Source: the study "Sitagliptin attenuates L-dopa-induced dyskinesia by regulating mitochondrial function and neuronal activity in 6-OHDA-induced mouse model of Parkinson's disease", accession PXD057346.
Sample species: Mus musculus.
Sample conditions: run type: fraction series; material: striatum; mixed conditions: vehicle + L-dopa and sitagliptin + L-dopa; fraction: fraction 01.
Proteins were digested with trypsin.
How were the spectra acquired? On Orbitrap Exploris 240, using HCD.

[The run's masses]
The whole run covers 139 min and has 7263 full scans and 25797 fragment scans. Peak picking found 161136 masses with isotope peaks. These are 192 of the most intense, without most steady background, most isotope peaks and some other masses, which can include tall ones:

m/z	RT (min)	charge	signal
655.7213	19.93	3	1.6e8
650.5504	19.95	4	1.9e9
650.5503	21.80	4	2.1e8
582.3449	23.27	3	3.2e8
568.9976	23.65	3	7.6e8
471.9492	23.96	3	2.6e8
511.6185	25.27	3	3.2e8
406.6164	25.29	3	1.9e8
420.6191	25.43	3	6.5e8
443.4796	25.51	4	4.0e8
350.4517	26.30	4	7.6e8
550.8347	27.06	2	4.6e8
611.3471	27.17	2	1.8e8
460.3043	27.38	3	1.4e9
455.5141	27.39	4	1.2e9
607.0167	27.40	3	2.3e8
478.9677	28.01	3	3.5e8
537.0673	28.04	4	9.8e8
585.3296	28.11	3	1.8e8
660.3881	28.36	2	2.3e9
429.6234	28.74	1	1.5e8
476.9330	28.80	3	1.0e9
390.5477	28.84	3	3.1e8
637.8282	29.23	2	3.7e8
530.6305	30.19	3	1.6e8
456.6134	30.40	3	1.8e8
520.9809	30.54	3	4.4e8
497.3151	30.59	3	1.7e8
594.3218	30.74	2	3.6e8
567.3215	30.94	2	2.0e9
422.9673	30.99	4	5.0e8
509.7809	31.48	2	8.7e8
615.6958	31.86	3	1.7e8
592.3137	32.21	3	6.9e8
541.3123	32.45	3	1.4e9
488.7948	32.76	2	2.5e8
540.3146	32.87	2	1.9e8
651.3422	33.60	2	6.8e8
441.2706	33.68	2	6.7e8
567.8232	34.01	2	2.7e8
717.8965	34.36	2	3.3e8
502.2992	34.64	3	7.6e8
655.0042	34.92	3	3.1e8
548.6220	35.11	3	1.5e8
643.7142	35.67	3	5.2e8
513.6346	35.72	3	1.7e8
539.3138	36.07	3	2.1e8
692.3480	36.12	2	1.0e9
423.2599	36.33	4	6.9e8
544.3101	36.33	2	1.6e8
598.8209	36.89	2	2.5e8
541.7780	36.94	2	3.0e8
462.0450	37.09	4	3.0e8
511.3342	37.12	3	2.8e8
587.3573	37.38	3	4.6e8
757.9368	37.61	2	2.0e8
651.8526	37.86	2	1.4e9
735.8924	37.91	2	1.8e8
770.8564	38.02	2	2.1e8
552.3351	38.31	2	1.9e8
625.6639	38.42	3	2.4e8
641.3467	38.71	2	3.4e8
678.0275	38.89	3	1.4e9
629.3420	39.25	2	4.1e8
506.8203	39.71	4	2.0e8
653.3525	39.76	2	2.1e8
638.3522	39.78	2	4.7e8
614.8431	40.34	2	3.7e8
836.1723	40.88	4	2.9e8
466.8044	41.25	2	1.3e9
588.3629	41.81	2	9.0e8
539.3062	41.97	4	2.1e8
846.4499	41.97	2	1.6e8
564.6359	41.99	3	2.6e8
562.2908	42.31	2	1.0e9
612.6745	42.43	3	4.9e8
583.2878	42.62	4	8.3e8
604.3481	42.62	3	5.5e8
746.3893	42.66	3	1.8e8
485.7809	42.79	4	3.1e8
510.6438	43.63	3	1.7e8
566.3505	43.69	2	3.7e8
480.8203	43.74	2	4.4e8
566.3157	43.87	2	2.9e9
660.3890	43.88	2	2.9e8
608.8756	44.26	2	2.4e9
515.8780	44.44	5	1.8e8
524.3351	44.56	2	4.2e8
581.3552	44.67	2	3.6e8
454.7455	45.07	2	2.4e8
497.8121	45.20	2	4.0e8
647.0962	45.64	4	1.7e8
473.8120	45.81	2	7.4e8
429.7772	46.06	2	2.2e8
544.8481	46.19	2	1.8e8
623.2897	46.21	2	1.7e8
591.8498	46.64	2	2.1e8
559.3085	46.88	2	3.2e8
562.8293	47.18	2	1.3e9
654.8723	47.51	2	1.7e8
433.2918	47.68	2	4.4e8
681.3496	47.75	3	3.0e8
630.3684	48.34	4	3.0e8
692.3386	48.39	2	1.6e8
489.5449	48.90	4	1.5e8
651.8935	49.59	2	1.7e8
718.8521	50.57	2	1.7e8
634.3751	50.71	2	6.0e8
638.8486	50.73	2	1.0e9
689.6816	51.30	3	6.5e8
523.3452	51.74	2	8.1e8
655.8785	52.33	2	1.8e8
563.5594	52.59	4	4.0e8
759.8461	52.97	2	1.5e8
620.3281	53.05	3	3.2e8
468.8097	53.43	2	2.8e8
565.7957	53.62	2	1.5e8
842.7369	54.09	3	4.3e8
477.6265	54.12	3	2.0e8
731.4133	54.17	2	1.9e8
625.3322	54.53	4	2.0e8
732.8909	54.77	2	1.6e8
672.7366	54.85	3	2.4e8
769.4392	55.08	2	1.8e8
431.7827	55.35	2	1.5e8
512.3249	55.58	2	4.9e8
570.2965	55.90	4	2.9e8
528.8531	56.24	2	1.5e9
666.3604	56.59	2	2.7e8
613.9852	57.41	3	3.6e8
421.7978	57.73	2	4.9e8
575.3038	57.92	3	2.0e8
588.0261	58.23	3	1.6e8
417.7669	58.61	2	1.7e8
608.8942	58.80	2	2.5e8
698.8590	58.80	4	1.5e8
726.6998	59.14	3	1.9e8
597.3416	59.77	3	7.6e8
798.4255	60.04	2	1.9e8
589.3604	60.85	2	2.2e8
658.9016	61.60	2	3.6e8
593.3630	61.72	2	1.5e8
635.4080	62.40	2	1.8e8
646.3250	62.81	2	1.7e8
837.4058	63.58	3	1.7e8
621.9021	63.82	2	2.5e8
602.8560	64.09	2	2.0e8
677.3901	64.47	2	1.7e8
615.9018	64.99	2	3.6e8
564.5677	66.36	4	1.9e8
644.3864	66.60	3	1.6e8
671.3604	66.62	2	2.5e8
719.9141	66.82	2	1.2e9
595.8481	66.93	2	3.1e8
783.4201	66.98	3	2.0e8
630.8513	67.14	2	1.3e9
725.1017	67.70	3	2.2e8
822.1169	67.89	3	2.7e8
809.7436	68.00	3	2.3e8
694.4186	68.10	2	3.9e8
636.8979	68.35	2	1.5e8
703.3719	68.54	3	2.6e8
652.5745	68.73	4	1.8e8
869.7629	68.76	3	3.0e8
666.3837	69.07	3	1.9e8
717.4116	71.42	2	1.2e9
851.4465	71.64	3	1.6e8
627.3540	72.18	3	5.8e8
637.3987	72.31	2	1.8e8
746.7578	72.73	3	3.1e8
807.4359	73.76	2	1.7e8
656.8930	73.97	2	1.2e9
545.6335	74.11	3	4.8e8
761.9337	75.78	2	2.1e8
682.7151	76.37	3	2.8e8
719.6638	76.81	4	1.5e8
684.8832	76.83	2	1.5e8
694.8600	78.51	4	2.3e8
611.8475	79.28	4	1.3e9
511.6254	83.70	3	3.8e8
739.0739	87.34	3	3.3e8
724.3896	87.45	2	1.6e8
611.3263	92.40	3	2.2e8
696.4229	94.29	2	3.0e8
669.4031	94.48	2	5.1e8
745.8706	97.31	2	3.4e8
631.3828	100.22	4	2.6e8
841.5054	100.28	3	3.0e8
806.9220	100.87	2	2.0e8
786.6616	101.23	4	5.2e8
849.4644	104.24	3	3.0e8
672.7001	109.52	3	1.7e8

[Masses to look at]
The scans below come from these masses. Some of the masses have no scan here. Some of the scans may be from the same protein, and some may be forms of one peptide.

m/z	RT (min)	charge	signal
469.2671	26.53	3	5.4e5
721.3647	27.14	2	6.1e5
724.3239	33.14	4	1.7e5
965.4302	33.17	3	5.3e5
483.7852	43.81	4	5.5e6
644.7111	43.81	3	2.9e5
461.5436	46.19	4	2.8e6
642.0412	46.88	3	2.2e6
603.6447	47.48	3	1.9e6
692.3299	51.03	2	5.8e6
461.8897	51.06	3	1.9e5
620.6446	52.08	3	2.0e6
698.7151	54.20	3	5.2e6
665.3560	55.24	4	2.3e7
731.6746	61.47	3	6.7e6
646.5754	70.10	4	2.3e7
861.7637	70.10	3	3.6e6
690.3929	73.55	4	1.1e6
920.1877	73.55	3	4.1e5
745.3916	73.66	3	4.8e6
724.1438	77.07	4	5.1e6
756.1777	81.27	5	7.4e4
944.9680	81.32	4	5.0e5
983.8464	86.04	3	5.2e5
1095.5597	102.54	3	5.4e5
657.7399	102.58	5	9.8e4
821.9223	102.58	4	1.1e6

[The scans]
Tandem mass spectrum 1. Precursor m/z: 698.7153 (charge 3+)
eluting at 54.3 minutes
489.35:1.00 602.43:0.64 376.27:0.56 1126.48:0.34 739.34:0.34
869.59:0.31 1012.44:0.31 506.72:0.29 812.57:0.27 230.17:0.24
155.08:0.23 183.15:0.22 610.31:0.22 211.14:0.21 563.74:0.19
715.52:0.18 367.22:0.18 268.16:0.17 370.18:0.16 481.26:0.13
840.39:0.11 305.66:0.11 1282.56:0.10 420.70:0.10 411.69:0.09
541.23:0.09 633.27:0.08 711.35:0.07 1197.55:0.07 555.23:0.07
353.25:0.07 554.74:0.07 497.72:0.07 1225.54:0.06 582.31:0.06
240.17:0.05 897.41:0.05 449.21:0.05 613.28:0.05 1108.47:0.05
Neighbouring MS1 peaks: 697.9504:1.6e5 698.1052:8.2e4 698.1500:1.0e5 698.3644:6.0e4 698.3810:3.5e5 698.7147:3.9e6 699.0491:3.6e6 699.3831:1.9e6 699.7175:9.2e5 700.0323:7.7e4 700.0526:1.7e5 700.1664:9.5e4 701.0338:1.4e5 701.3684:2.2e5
Ions assigned: y1 +K(+229.16) at 376.27, y2 +I at 489.35, y3 +I at 602.43, y4 +L at 715.52, y5 +P at 812.57, y6 +G at 869.59, b1 +(+229.16)-H at 367.22, b2 +N at 481.26, b3 +E at 610.31, b3^2 at 305.66, b4 +E at 739.34, b4^2 at 370.18, b5 +T at 840.39, b5^2 at 420.70, b6 +G at 897.41, b6^2 at 449.21, b7 +D at 1012.44, b7^2 at 506.72, b8 +N at 1126.48, b8^2 at 563.74, b9 +V at 1225.54, b9^2 at 613.28, b10 +G at 1282.56, b5-H2O^2 at 411.69, b7-H2O^2 at 497.72, b8-H2O at 1108.47, b8-H2O^2 at 554.74, b8-NH3^2 at 555.23, b10-NH3^2 at 633.27, a3 at 582.31, a4 at 711.35, a9 at 1197.55, internal GP at 155.08, internal PL-CO at 183.15, internal PL at 211.14, internal GPL at 268.16, whole tag at 230.17
Best match: (+229.16)-HNEETGDNVGPLIIK(+229.16) (very high, 99%)
Source protein: CDGSH iron-sulfur domain-containing protein 1 (Cisd1, Q91WS0)

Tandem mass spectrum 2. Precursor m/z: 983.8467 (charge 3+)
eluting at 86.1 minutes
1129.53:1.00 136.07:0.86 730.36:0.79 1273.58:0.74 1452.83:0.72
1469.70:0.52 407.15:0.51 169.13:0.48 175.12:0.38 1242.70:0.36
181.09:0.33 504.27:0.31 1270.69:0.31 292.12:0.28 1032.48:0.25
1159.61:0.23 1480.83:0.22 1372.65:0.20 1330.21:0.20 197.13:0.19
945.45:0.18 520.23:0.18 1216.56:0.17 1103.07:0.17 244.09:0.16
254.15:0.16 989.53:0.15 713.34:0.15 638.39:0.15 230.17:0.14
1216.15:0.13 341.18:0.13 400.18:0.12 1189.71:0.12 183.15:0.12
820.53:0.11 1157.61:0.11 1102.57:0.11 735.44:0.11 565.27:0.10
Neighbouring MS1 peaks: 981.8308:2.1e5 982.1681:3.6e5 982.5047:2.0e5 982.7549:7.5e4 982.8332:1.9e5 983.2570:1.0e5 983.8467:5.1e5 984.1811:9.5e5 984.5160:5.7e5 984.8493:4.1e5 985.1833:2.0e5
Ions assigned: y1 +R at 175.12, y4 +SLE at 504.27, y6 +PE at 730.36, y8 +SQ at 945.45, y9 +S at 1032.48, y10 +P at 1129.53, y10^2 at 565.27, y11 +S at 1216.56, y12 +G at 1273.58, y13 +V at 1372.65, y14 +P at 1469.70, y21^2 at 1102.57, b2 +YQ at 292.12, b3 +D at 407.15, b4 +L at 520.23, b8 at 989.53, b10 +PA at 1157.61, b11 +L at 1270.69, b13 +PL at 1480.83, y6-NH3 at 713.34, a11 at 1242.70, a13 at 1452.83, internal PV-CO at 169.13, internal PV at 197.13, internal QD at 244.09, internal PVG at 254.15, internal PVGS at 341.18, internal PSSQ at 400.18, Y immonium at 136.07, y21^2 isotope at 1103.07
Best match: YQDLLISRPALPLPVGSPSSQPESLER (very high, 99%)
Source protein: 2-(3-amino-3-carboxypropyl)histidine synthase subunit 2 (Dph2, Q9CR25)

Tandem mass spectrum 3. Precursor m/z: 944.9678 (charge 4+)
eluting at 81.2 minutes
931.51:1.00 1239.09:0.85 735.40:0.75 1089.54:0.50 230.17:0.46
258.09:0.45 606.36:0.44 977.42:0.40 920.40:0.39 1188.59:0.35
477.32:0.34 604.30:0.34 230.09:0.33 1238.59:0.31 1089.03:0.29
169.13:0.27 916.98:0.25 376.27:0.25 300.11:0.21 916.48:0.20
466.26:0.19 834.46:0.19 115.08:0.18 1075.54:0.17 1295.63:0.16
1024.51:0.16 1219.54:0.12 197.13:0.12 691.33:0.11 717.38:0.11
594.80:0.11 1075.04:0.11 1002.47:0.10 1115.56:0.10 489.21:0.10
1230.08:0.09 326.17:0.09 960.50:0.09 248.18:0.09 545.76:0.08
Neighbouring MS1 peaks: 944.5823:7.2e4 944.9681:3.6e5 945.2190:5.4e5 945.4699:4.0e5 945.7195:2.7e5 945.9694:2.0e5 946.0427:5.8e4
Ions assigned: y1 +K(+229.16) at 376.27, y2 +T at 477.32, y3 +E at 606.36, y4 +E at 735.40, y5 +V at 834.46, y6 +P at 931.51, y6^2 at 466.26, y8 +PC(+57.02) at 1188.59, y8^2 at 594.80, b4 at 604.30, b5 +S at 691.33, b8 +GGD at 920.40, b9 +G at 977.42, b11 +LE at 1219.54, b15^2 at 916.48, b17^2 +SE at 1024.51, b18^2 +E at 1089.03, b21^2 +PSD at 1238.59, y4-H2O at 717.38, b21-NH3^2 at 1230.08, internal PV-CO at 169.13, internal PV at 197.13, internal PC(+57.02)-CO at 230.09, internal PC(+57.02) at 258.09, internal PSD at 300.11, internal DLP at 326.17, whole tag at 230.17, b15^2 isotope at 916.98, b18^2 isotope at 1089.54, b21^2 isotope at 1239.09
Best match: (+229.16)-ATSDSGGDGLEAALK(+229.16)SEEPSDLPC(+57.02)PVEETK(+229.16) (very high, 99%)
Source protein: Biorientation of chromosomes in cell division protein 1-like 1 (Bod1l, E9Q6J5)

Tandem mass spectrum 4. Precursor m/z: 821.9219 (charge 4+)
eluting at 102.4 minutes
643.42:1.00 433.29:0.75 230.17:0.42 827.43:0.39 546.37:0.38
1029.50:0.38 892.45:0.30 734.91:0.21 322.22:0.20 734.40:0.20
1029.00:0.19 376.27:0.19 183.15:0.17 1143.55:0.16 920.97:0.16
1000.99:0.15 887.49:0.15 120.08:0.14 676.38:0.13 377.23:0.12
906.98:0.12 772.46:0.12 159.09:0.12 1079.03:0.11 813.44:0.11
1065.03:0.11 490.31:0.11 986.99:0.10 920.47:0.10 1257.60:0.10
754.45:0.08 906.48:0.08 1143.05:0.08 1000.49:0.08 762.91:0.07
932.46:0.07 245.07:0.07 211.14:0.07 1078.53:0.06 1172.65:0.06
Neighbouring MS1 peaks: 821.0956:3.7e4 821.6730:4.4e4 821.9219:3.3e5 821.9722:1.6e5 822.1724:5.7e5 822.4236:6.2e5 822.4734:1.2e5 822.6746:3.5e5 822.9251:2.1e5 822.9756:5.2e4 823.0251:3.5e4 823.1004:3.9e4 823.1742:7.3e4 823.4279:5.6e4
Ions assigned: y1 +K(+229.16) at 376.27, y2 +G at 433.29, y3 +L at 546.37, y4 +P at 643.42, y4^2 at 322.22, y5 +E at 772.46, y6 +D at 887.49, y21^3 at 932.46, b1 +(+229.16)-F at 377.23, b2 +L at 490.31, b4 +GE at 676.38, b6 +TD at 892.45, b9^2 +FAK(+229.16) at 734.40, b10^2 +G at 762.91, b11^2 +E at 827.43, b12^2 +W at 920.47, b13^2 +C(+57.02) at 1000.49, b14^2 +G at 1029.00, b15^2 +V at 1078.53, b16^2 +E at 1143.05, y5-H2O at 754.45, internal PL-CO at 183.15, internal PL at 211.14, internal DE at 245.07, F immonium at 120.08, W immonium at 159.09, whole tag at 230.17, b9^2 isotope at 734.91, b12^2 isotope at 920.97, b13^2 isotope at 1000.99, b14^2 isotope at 1029.50, b15^2 isotope at 1079.03, b16^2 isotope at 1143.55
Best match: (+229.16)-FLGETDFAK(+229.16)GEWC(+57.02)GVELDEPLGK(+229.16) (very high, 99%)
Source protein: CAP-Gly domain-containing linker protein 1 (Clip1, Q922J3)

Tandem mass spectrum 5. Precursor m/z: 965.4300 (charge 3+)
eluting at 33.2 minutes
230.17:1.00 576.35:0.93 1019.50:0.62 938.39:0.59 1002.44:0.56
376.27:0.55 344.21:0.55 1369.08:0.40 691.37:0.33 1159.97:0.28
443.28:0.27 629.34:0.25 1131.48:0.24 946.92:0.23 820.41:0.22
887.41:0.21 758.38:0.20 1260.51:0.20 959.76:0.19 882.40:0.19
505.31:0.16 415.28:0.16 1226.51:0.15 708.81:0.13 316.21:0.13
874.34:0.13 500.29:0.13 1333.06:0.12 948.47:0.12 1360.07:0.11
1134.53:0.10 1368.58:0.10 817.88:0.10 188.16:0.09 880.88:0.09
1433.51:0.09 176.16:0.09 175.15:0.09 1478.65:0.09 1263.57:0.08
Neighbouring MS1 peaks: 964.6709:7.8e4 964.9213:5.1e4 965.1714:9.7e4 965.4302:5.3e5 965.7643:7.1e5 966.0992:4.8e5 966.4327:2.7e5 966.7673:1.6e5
Ions assigned: y1 +K(+229.16) at 376.27, y2 +E at 505.31, y3 +A at 576.35, y4 +D at 691.37, y5 +E at 820.41, y6 +Q at 948.47, y7 +A at 1019.50, y8 +D at 1134.53, y9 +E at 1263.57, y12 +GSA at 1478.65, y13^2 +R at 817.88, y14^2 +E at 882.40, y15^2 +E at 946.92, y20^2 at 1226.51, b1 +(+229.16)-N at 344.21, b2 +V at 443.28, b3 +G at 500.29, b4 +E at 629.34, b5 +E at 758.38, b6 +E at 887.41, b7 +D at 1002.44, b8 +E at 1131.48, b9 +E at 1260.51, b10^2 +R at 708.81, b14^2 at 880.88, b15^2 +D at 938.39, b19^2 at 1159.97, a1 at 316.21, a2 at 415.28, prec-NH3^3 at 959.76, whole tag at 230.17
Best match: (+229.16)-NVGEEEDEERGSAEDAQEDAEK(+229.16) (very high, 99%)
Source protein: Protein CLEC16A (Clec16a, Q80U30)

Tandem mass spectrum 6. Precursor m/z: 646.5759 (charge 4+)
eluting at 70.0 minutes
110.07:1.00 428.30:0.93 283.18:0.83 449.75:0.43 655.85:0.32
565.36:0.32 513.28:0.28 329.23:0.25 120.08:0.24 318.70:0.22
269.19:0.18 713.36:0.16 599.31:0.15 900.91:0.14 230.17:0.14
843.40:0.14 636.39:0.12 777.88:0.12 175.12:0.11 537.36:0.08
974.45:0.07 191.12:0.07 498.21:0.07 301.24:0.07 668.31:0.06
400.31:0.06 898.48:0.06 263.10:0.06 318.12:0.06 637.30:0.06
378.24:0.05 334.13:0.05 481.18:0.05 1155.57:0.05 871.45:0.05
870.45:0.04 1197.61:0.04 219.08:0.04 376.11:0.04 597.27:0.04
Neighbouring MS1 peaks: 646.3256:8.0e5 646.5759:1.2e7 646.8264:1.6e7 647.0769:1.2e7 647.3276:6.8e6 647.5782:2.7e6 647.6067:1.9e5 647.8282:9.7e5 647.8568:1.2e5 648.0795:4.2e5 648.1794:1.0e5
Ions assigned: y1 +R at 175.12, y3 +YC(+57.02) at 498.21, y4 +V at 597.27, y5 +A at 668.31, y6^2 +K(+229.16) at 513.28, y8 +GD at 1197.61, y8^2 at 599.31, y9^2 +L at 655.85, y10^2 +D at 713.36, y11^2 +E at 777.88, y12^2 +M at 843.40, y13^2 +D at 900.91, y14^2 +F at 974.45, b1 +(+229.16)-V at 329.23, b2 +V at 428.30, b3 +H at 565.36, b3^2 at 283.18, b4 +A at 636.39, b4^2 at 318.70, b6 +FD at 898.48, b6^2 at 449.75, b9^2 +MED at 637.30, y2-NH3 at 318.12, y3-NH3 at 481.18, a1 at 301.24, a2 at 400.31, a3 at 537.36, internal FD at 263.10, internal AFD at 334.13, internal DME at 376.11, H immonium at 110.07, F immonium at 120.08, whole tag at 230.17
Best match: (+229.16)-VVHAFDMEDLGDK(+229.16)AVYC(+57.02)R (very high, 99%)
Source protein: CDGSH iron-sulfur domain-containing protein 1 (Cisd1, Q91WS0)

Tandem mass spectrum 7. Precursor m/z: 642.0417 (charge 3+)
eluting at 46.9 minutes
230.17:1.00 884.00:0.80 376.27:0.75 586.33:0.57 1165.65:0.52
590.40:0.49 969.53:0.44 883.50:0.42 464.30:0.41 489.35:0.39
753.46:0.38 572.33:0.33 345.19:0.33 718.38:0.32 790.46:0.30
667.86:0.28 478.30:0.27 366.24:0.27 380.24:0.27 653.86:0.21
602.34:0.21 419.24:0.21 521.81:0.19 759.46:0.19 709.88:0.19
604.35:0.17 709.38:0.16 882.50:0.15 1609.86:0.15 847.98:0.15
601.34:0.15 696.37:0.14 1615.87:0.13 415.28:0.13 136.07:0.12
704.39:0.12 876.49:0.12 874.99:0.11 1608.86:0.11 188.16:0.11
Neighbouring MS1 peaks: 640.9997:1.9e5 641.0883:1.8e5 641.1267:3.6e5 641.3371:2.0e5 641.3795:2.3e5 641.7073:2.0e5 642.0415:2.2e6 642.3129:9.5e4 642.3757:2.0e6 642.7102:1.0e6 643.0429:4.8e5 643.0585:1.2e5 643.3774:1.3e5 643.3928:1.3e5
Ions assigned: y1 +K(+229.16) at 376.27, y2 +I at 489.35, y3 +T at 590.40, y4 +Y at 753.46, y5 +E at 882.50, y6 +S at 969.53, y8 +PV at 1165.65, y10^2 +GK(+229.16) at 790.46, b1 +(+229.16)-D at 345.19, b3 +GK(+229.16) at 759.46, b3^2 at 380.24, b5^2 +PV at 478.30, b6^2 +S at 521.81, b7^2 +E at 586.33, b8^2 +Y at 667.86, b9^2 +T at 718.38, b9-H2O^2 at 709.38, internal GK(+229.16) at 415.28, Y immonium at 136.07, whole tag at 230.17, b9-H2O^2 isotope at 709.88
Best match: (+229.16)-DGK(+229.16)PVSEYTIK(+229.16) (very high, 99%)
Source protein: Biorientation of chromosomes in cell division protein 1-like 1 (Bod1l, E9Q6J5)

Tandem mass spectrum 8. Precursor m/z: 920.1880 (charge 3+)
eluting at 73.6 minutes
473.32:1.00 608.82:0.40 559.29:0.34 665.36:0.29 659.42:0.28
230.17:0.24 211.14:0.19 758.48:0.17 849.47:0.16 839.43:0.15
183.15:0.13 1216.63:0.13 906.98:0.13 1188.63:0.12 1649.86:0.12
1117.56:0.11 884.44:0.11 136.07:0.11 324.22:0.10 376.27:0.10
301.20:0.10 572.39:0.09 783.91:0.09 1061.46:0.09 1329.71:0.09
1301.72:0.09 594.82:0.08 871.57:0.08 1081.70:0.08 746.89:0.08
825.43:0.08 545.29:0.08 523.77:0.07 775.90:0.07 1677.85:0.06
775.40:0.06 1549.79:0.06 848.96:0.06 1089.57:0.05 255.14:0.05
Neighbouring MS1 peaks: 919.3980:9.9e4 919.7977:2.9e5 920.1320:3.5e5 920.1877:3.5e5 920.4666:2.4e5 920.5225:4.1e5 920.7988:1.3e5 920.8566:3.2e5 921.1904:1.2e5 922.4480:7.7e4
Ions assigned: y1 +K(+229.16) at 376.27, y2 +P at 473.32, y3 +V at 572.39, y4 +S at 659.42, y5 +V at 758.48, y6 +L at 871.57, y8 +PL at 1081.70, b9^2 at 523.77, b10 +A at 1117.56, b10^2 at 559.29, b11 +V at 1216.63, b11^2 at 608.82, b12 +L at 1329.71, b12^2 at 665.36, b13^2 +Y at 746.89, b14 +G at 1549.79, b14^2 at 775.40, b15 +Q at 1677.85, b15^2 at 839.43, a10 at 1089.57, a11 at 1188.63, a12 at 1301.72, a15 at 1649.86, internal PL-CO at 183.15, internal PL at 211.14, internal PLL at 324.22, Y immonium at 136.07, whole tag at 230.17, b14^2 isotope at 775.90
Best match: (+229.16)-SRPSSASSGAVLYGQPLLVSVPK(+229.16) (very high, 99%)
Source protein: Ubiquitin carboxyl-terminal hydrolase 4 (Usp4, P35123)

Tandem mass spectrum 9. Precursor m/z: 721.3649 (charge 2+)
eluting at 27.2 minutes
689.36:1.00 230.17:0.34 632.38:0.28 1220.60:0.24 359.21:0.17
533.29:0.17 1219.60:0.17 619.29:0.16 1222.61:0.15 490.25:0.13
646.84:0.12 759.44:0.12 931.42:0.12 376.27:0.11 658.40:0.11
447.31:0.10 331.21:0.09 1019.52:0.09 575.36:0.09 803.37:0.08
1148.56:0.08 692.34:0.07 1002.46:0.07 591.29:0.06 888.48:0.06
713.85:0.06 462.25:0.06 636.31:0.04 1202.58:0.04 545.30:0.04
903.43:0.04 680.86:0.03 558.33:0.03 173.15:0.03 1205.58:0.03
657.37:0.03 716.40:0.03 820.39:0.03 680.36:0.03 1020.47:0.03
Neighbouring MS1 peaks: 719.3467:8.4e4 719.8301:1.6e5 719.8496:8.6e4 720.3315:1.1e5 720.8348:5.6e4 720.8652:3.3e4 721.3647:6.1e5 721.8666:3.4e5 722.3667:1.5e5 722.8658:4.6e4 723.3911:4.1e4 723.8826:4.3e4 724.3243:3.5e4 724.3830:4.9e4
Ions assigned: y1 +K(+229.16) at 376.27, y2 +A at 447.31, y3 +Q at 575.36, b1 +(+229.16)-E at 359.21, b2 +M at 490.25, b3 +E at 619.29, y3-NH3 at 558.33, y4-CH4SO at 658.40, y5-CH4SO at 759.44, y6-CH4SO at 888.48, y7-CH4SO at 1019.52, b5-CH4SO at 803.37, b6-CH4SO at 931.42, b7-CH4SO at 1002.46, a1 at 331.21, a2 at 462.25, a3 at 591.29, prec-CH4SO^2 at 689.36, whole tag at 230.17
Best match: (+229.16)-EMETM(+15.99)QAK(+229.16) (very high, 99%)
Source protein: CAP-Gly domain-containing linker protein 1 (Clip1, Q922J3)

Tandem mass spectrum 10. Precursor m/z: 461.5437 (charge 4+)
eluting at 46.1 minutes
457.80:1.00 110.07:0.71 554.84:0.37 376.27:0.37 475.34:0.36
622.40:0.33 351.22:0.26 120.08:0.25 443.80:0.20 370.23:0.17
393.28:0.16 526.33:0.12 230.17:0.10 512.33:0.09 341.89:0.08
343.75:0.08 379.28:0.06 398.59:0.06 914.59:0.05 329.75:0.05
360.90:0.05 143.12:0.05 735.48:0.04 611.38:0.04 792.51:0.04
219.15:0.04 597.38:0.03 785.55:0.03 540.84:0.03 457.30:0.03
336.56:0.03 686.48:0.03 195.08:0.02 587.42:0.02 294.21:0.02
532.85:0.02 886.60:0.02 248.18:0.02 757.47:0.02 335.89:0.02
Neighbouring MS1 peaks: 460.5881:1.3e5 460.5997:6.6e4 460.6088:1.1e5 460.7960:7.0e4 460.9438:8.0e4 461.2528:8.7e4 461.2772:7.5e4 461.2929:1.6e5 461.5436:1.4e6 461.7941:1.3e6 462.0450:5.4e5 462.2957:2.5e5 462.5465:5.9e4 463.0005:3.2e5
Ions assigned: y1 +K(+229.16) at 376.27, y2 +V at 475.34, y3 +F at 622.40, y4 +L at 735.48, y5 +G at 792.51, b1 +(+229.16)-K(+229.16) at 587.42, b1^2 at 294.21, b2 +V at 686.48, b2^2 at 343.75, b3 +V at 785.55, b3^2 at 393.28, b4 +E at 914.59, b4^2 at 457.80, b5^2 +H at 526.33, b5^3 at 351.22, b6^2 +G at 554.84, b6^3 at 370.23, b7^2 +L at 611.38, a4 at 886.60, internal HG at 195.08, H immonium at 110.07, F immonium at 120.08, whole tag at 230.17
Best match: (+229.16)-K(+229.16)VVEHGLFVK(+229.16) (very high, 99%)
Source protein: Ubiquitin carboxyl-terminal hydrolase 4 (Usp4, P35123)

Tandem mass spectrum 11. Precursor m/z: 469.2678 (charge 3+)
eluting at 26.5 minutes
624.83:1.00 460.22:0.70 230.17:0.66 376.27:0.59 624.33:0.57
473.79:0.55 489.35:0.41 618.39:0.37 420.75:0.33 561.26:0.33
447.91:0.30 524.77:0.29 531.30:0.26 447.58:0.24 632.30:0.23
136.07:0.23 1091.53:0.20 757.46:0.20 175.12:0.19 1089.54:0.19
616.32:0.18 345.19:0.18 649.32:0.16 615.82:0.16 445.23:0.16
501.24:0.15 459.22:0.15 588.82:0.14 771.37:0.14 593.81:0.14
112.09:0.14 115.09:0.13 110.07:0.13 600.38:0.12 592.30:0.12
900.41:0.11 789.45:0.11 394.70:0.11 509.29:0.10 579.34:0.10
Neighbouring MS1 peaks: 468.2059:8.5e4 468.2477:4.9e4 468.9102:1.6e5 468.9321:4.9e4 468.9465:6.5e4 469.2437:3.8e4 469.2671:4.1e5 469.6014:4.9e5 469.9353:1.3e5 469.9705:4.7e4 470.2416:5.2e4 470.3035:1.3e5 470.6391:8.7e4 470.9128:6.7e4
Ions assigned: y1 +K(+229.16) at 376.27, y2 +L at 489.35, y3 +E at 618.39, y6^2 +TAR at 473.79, y7^2 +D at 531.30, b1 +(+229.16)-D at 345.19, b2 +D at 460.22, b3 +T at 561.26, b4 +A at 632.30, b5^2 +R at 394.70, b6^2 +E at 459.22, y3-H2O at 600.38, y4-NH3 at 757.46, b5-NH3 at 771.37, b6-NH3 at 900.41, R-NH3 immonium at 112.09, whole tag at 230.17
Best match: (+229.16)-DDTARELK(+229.16) (very high, 99%)
Source protein: DDB1- and CUL4-associated factor 6 (Dcaf6, Q9DC22)

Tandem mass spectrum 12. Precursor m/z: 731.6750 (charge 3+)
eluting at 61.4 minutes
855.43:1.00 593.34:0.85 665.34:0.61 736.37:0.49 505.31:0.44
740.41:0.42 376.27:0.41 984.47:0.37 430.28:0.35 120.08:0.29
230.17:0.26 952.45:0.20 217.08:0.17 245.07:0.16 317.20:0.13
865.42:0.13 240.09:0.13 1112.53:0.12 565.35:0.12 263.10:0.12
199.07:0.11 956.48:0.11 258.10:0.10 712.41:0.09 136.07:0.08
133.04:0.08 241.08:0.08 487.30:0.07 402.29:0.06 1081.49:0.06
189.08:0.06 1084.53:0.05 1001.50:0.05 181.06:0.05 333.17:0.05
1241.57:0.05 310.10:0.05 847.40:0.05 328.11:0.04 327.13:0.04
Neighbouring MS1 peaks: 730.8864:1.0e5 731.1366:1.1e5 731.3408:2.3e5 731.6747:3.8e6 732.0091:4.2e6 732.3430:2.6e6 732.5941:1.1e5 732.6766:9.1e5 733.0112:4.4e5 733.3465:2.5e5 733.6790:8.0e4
Ions assigned: y1 +K(+229.16) at 376.27, y2 +E at 505.31, y3 +C(+57.02) at 665.34, y3^2 at 333.17, y4 +A at 736.37, y5 +E at 865.42, y6 +S at 952.45, y7 +E at 1081.49, b1 +(+229.16)-S at 317.20, b2 +L at 430.28, b3 +Y at 593.34, b4 +F at 740.41, b5 +D at 855.43, b6 +E at 984.47, b7 +Q at 1112.53, b8 +E at 1241.57, y2-H2O at 487.30, y5-H2O at 847.40, a2 at 402.29, a3 at 565.35, a4 at 712.41, a6 at 956.48, a7 at 1084.53, internal ES-CO at 189.08, internal ES-H2O at 199.07, internal ES at 217.08, internal EQ-H2O at 240.09, internal DE at 245.07, internal EQ at 258.10, internal FD at 263.10, F immonium at 120.08, C(cam) immonium at 133.04, Y immonium at 136.07, whole tag at 230.17
Best match: (+229.16)-SLYFDEQESEAC(+57.02)EK(+229.16) (very high, 99%)
Source protein: Ubiquitin carboxyl-terminal hydrolase 4 (Usp4, P35123)

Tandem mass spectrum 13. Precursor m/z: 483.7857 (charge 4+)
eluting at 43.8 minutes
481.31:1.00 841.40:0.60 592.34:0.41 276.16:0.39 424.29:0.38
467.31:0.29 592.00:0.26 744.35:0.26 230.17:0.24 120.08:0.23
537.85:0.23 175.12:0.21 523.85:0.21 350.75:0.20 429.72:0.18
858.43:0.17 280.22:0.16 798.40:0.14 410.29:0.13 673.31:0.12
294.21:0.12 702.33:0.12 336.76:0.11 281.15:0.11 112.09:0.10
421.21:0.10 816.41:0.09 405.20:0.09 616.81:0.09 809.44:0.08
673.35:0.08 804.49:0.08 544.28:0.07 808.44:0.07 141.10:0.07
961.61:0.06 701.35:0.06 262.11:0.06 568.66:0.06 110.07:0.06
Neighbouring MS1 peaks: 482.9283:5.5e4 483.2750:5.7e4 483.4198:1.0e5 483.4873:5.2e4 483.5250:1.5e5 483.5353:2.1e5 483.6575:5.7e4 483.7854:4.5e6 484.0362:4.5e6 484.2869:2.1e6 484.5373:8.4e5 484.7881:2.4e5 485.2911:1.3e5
Ions assigned: y1 +R at 175.12, y2 +T at 276.16, y3 +E at 405.20, y4^2 +R at 281.15, y7 +PAE at 858.43, y7^2 at 429.72, y10^2 +FNI at 616.81, y11^2 +L at 673.35, b1^2 +(+229.16)-K(+229.16) at 294.21, b2^2 +L at 350.75, b3^2 +F at 424.29, b4 +N at 961.61, b4^2 at 481.31, b5^2 +I at 537.85, y4-NH3 at 544.28, y5-NH3 at 673.31, y6-NH3 at 744.35, y7-NH3 at 841.40, y7-NH3^2 at 421.21, internal FN at 262.11, R-NH3 immonium at 112.09, F immonium at 120.08, whole tag at 230.17
Best match: (+229.16)-K(+229.16)LFNIPAERETR (very high, 99%)
Source protein: Ubiquitin carboxyl-terminal hydrolase 4 (Usp4, P35123)

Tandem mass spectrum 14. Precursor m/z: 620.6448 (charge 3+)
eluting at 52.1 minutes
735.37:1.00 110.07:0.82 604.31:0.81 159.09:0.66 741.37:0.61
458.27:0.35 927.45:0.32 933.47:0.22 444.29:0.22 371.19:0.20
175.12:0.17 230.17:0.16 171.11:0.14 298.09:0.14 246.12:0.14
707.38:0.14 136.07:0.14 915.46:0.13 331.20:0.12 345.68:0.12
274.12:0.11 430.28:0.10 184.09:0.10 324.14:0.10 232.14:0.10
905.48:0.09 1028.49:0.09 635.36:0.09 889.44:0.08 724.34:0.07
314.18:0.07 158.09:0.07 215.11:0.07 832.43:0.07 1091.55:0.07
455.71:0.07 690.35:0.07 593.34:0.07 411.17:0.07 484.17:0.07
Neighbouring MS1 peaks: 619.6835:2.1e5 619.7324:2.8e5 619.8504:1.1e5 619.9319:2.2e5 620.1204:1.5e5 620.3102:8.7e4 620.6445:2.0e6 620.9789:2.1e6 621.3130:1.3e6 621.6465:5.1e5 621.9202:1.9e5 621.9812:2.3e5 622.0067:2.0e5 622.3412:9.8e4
Ions assigned: y1 +R at 175.12, y2 +G at 232.14, y3 +V at 331.20, y4 +I at 444.29, y5 +C(+57.02) at 604.31, y6 +H at 741.37, y6^2 at 371.19, y7 +W at 927.45, y8 +T at 1028.49, b1 +(+229.16)-K(+100.02) at 458.27, b3 +YN at 735.37, b4 +P at 832.43, b5 +T at 933.47, y1-NH3 at 158.09, y2-NH3 at 215.11, y3-NH3 at 314.18, y6-NH3 at 724.34, y7-NH3^2 at 455.71, b5-H2O at 915.46, a1 at 430.28, a2 at 593.34, a3 at 707.38, a5 at 905.48, internal C(+57.02)I-CO at 246.12, internal C(+57.02)I at 274.12, internal HC(+57.02) at 298.09, internal WH at 324.14, internal HC(+57.02)I at 411.17, internal WHC(+57.02) at 484.17, H immonium at 110.07, Y immonium at 136.07, W immonium at 159.09, whole tag at 230.17
Best match: (+229.16)-K(+100.02)YNPTWHC(+57.02)IVGR (high, 90%)
Source protein: Dynein light chain 2, cytoplasmic (Dynll2, Q9D0M5) (or a close relative)

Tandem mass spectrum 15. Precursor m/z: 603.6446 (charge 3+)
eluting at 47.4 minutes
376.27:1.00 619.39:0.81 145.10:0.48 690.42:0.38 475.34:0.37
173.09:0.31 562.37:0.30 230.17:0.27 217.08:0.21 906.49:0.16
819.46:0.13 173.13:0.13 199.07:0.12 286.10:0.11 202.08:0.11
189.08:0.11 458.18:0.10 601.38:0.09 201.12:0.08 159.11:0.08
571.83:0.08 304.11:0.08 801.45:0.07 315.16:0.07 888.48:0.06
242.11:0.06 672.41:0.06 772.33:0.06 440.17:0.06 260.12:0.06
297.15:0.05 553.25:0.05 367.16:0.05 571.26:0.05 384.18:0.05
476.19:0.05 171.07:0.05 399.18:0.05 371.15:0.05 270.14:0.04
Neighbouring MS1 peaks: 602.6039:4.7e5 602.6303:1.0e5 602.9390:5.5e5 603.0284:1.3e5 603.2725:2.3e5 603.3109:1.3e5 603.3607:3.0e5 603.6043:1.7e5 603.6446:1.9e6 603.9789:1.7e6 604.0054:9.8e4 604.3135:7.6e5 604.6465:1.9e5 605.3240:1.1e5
Ions assigned: y1 +K(+229.16) at 376.27, y2 +V at 475.34, y3 +S at 562.37, y4 +G at 619.39, y5 +A at 690.42, y6 +E at 819.46, y7 +S at 906.49, b2 +TA at 173.09, b3 +S at 260.12, b5 +ES at 476.19, y4-H2O at 601.38, y5-H2O at 672.41, y6-H2O at 801.45, y7-H2O at 888.48, b3-H2O at 242.11, b4-H2O at 371.15, b5-H2O at 458.18, b6-H2O at 571.26, b8-H2O at 772.33, a2 at 145.10, internal SI-CO at 173.13, internal SE-CO at 189.08, internal SE-H2O at 199.07, internal SI at 201.12, internal SN at 202.08, internal SE at 217.08, internal SES-H2O at 286.10, internal ISN-H2O at 297.15, internal SES at 304.11, internal ISN at 315.16, whole tag at 230.17
Best match: TASESISNLSEAGSVK(+229.16) (very high, 99%)
Source protein: CAP-Gly domain-containing linker protein 1 (Clip1, Q922J3)

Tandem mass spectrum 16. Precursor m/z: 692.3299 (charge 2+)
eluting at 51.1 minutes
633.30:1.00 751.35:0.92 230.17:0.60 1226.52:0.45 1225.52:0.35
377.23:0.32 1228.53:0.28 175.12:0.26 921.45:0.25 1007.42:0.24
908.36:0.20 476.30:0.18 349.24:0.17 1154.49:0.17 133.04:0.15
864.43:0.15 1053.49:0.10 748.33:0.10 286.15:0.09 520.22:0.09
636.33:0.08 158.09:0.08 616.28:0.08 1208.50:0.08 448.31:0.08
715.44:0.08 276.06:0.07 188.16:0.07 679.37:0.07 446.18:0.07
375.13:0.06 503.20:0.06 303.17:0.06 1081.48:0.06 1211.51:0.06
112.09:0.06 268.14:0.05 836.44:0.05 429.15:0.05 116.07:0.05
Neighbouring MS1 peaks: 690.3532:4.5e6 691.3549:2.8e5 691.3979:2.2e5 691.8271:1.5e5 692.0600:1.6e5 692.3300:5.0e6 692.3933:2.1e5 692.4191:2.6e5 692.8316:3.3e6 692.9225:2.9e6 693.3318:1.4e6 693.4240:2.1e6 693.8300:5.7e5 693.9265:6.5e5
Ions assigned: y1 +R at 175.12, y2 +Q at 303.17, y4 +GC(+57.02) at 520.22, y5 +L at 633.30, y6 +D at 748.33, y7 +C(+57.02) at 908.36, y8 +V at 1007.42, b1 +(+229.16)-F at 377.23, b2 +V at 476.30, b3 +C(+57.02) at 636.33, b4 +D at 751.35, b5 +L at 864.43, b6 +G at 921.45, b7 +C(+57.02) at 1081.48, y1-NH3 at 158.09, y2-NH3 at 286.15, y3-NH3 at 446.18, y4-NH3 at 503.20, y5-NH3 at 616.28, a1 at 349.24, a2 at 448.31, a5 at 836.44, a7 at 1053.49, internal C(+57.02)D at 276.06, internal VC(+57.02)D at 375.13, R-NH3 immonium at 112.09, C(cam) immonium at 133.04, whole tag at 230.17
Best match: (+229.16)-FVC(+57.02)DLGC(+57.02)QR (very high, 99%)
Source protein: 2-(3-amino-3-carboxypropyl)histidine synthase subunit 2 (Dph2, Q9CR25)

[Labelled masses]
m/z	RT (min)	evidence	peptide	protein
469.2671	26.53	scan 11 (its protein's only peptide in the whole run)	(+229.16)-DDTARELK(+229.16)	Dcaf6 (rests on one peptide)
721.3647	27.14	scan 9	(+229.16)-EMETM(+15.99)QAK(+229.16)	Clip1
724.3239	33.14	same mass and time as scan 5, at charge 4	(+229.16)-NVGEEEDEERGSAEDAQEDAEK(+229.16)	Clec16a
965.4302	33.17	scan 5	(+229.16)-NVGEEEDEERGSAEDAQEDAEK(+229.16)	Clec16a
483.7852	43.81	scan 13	(+229.16)-K(+229.16)LFNIPAERETR	Usp4
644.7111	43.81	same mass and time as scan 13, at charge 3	(+229.16)-K(+229.16)LFNIPAERETR	Usp4
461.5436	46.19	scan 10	(+229.16)-K(+229.16)VVEHGLFVK(+229.16)	Usp4
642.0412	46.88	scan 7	(+229.16)-DGK(+229.16)PVSEYTIK(+229.16)	Bod1l
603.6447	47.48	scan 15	TASESISNLSEAGSVK(+229.16)	Clip1
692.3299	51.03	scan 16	(+229.16)-FVC(+57.02)DLGC(+57.02)QR	Dph2
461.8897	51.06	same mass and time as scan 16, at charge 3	(+229.16)-FVC(+57.02)DLGC(+57.02)QR	Dph2
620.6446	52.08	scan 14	(+229.16)-K(+100.02)YNPTWHC(+57.02)IVGR	Dynll2 (or a close relative)
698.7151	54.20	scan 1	(+229.16)-HNEETGDNVGPLIIK(+229.16)	Cisd1
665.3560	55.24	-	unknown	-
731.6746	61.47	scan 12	(+229.16)-SLYFDEQESEAC(+57.02)EK(+229.16)	Usp4
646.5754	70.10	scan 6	(+229.16)-VVHAFDMEDLGDK(+229.16)AVYC(+57.02)R	Cisd1
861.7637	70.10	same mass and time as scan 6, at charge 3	(+229.16)-VVHAFDMEDLGDK(+229.16)AVYC(+57.02)R	Cisd1
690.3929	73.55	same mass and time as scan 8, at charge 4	(+229.16)-SRPSSASSGAVLYGQPLLVSVPK(+229.16)	Usp4
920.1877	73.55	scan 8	(+229.16)-SRPSSASSGAVLYGQPLLVSVPK(+229.16)	Usp4
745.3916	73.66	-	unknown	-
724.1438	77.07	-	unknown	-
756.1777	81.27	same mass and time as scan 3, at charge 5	(+229.16)-ATSDSGGDGLEAALK(+229.16)SEEPSDLPC(+57.02)PVEETK(+229.16)	Bod1l
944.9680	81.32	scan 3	(+229.16)-ATSDSGGDGLEAALK(+229.16)SEEPSDLPC(+57.02)PVEETK(+229.16)	Bod1l
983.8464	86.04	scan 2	YQDLLISRPALPLPVGSPSSQPESLER	Dph2
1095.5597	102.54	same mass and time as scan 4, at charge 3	(+229.16)-FLGETDFAK(+229.16)GEWC(+57.02)GVELDEPLGK(+229.16)	Clip1
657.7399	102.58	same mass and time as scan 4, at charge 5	(+229.16)-FLGETDFAK(+229.16)GEWC(+57.02)GVELDEPLGK(+229.16)	Clip1
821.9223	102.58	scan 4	(+229.16)-FLGETDFAK(+229.16)GEWC(+57.02)GVELDEPLGK(+229.16)	Clip1

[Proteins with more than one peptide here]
- Scans 1 and 6: 2 peptides of CDGSH iron-sulfur domain-containing protein 1 (Cisd1, Q91WS0). These scans cover residues 56-73 and 90-104 of its 108 residues.
- Scans 2 and 16: 2 peptides of 2-(3-amino-3-carboxypropyl)histidine synthase subunit 2 (Dph2, Q9CR25). These scans cover residues 41-49 and 172-198 of its 489 residues.
- Scans 3 and 7: 2 peptides of Biorientation of chromosomes in cell division protein 1-like 1 (Bod1l, E9Q6J5). These scans cover residues 260-289 and 800-810 of its 3032 residues.
- Scans 4, 9 and 15: 3 peptides of CAP-Gly domain-containing linker protein 1 (Clip1, Q922J3). These scans cover residues 190-205, 229-251 and 644-651 of its 1391 residues.
- Scans 8, 10, 12 and 13: 4 peptides of Ubiquitin carboxyl-terminal hydrolase 4 (Usp4, P35123). These scans cover residues 120-129, 171-182, 589-611 and 747-760 of its 962 residues.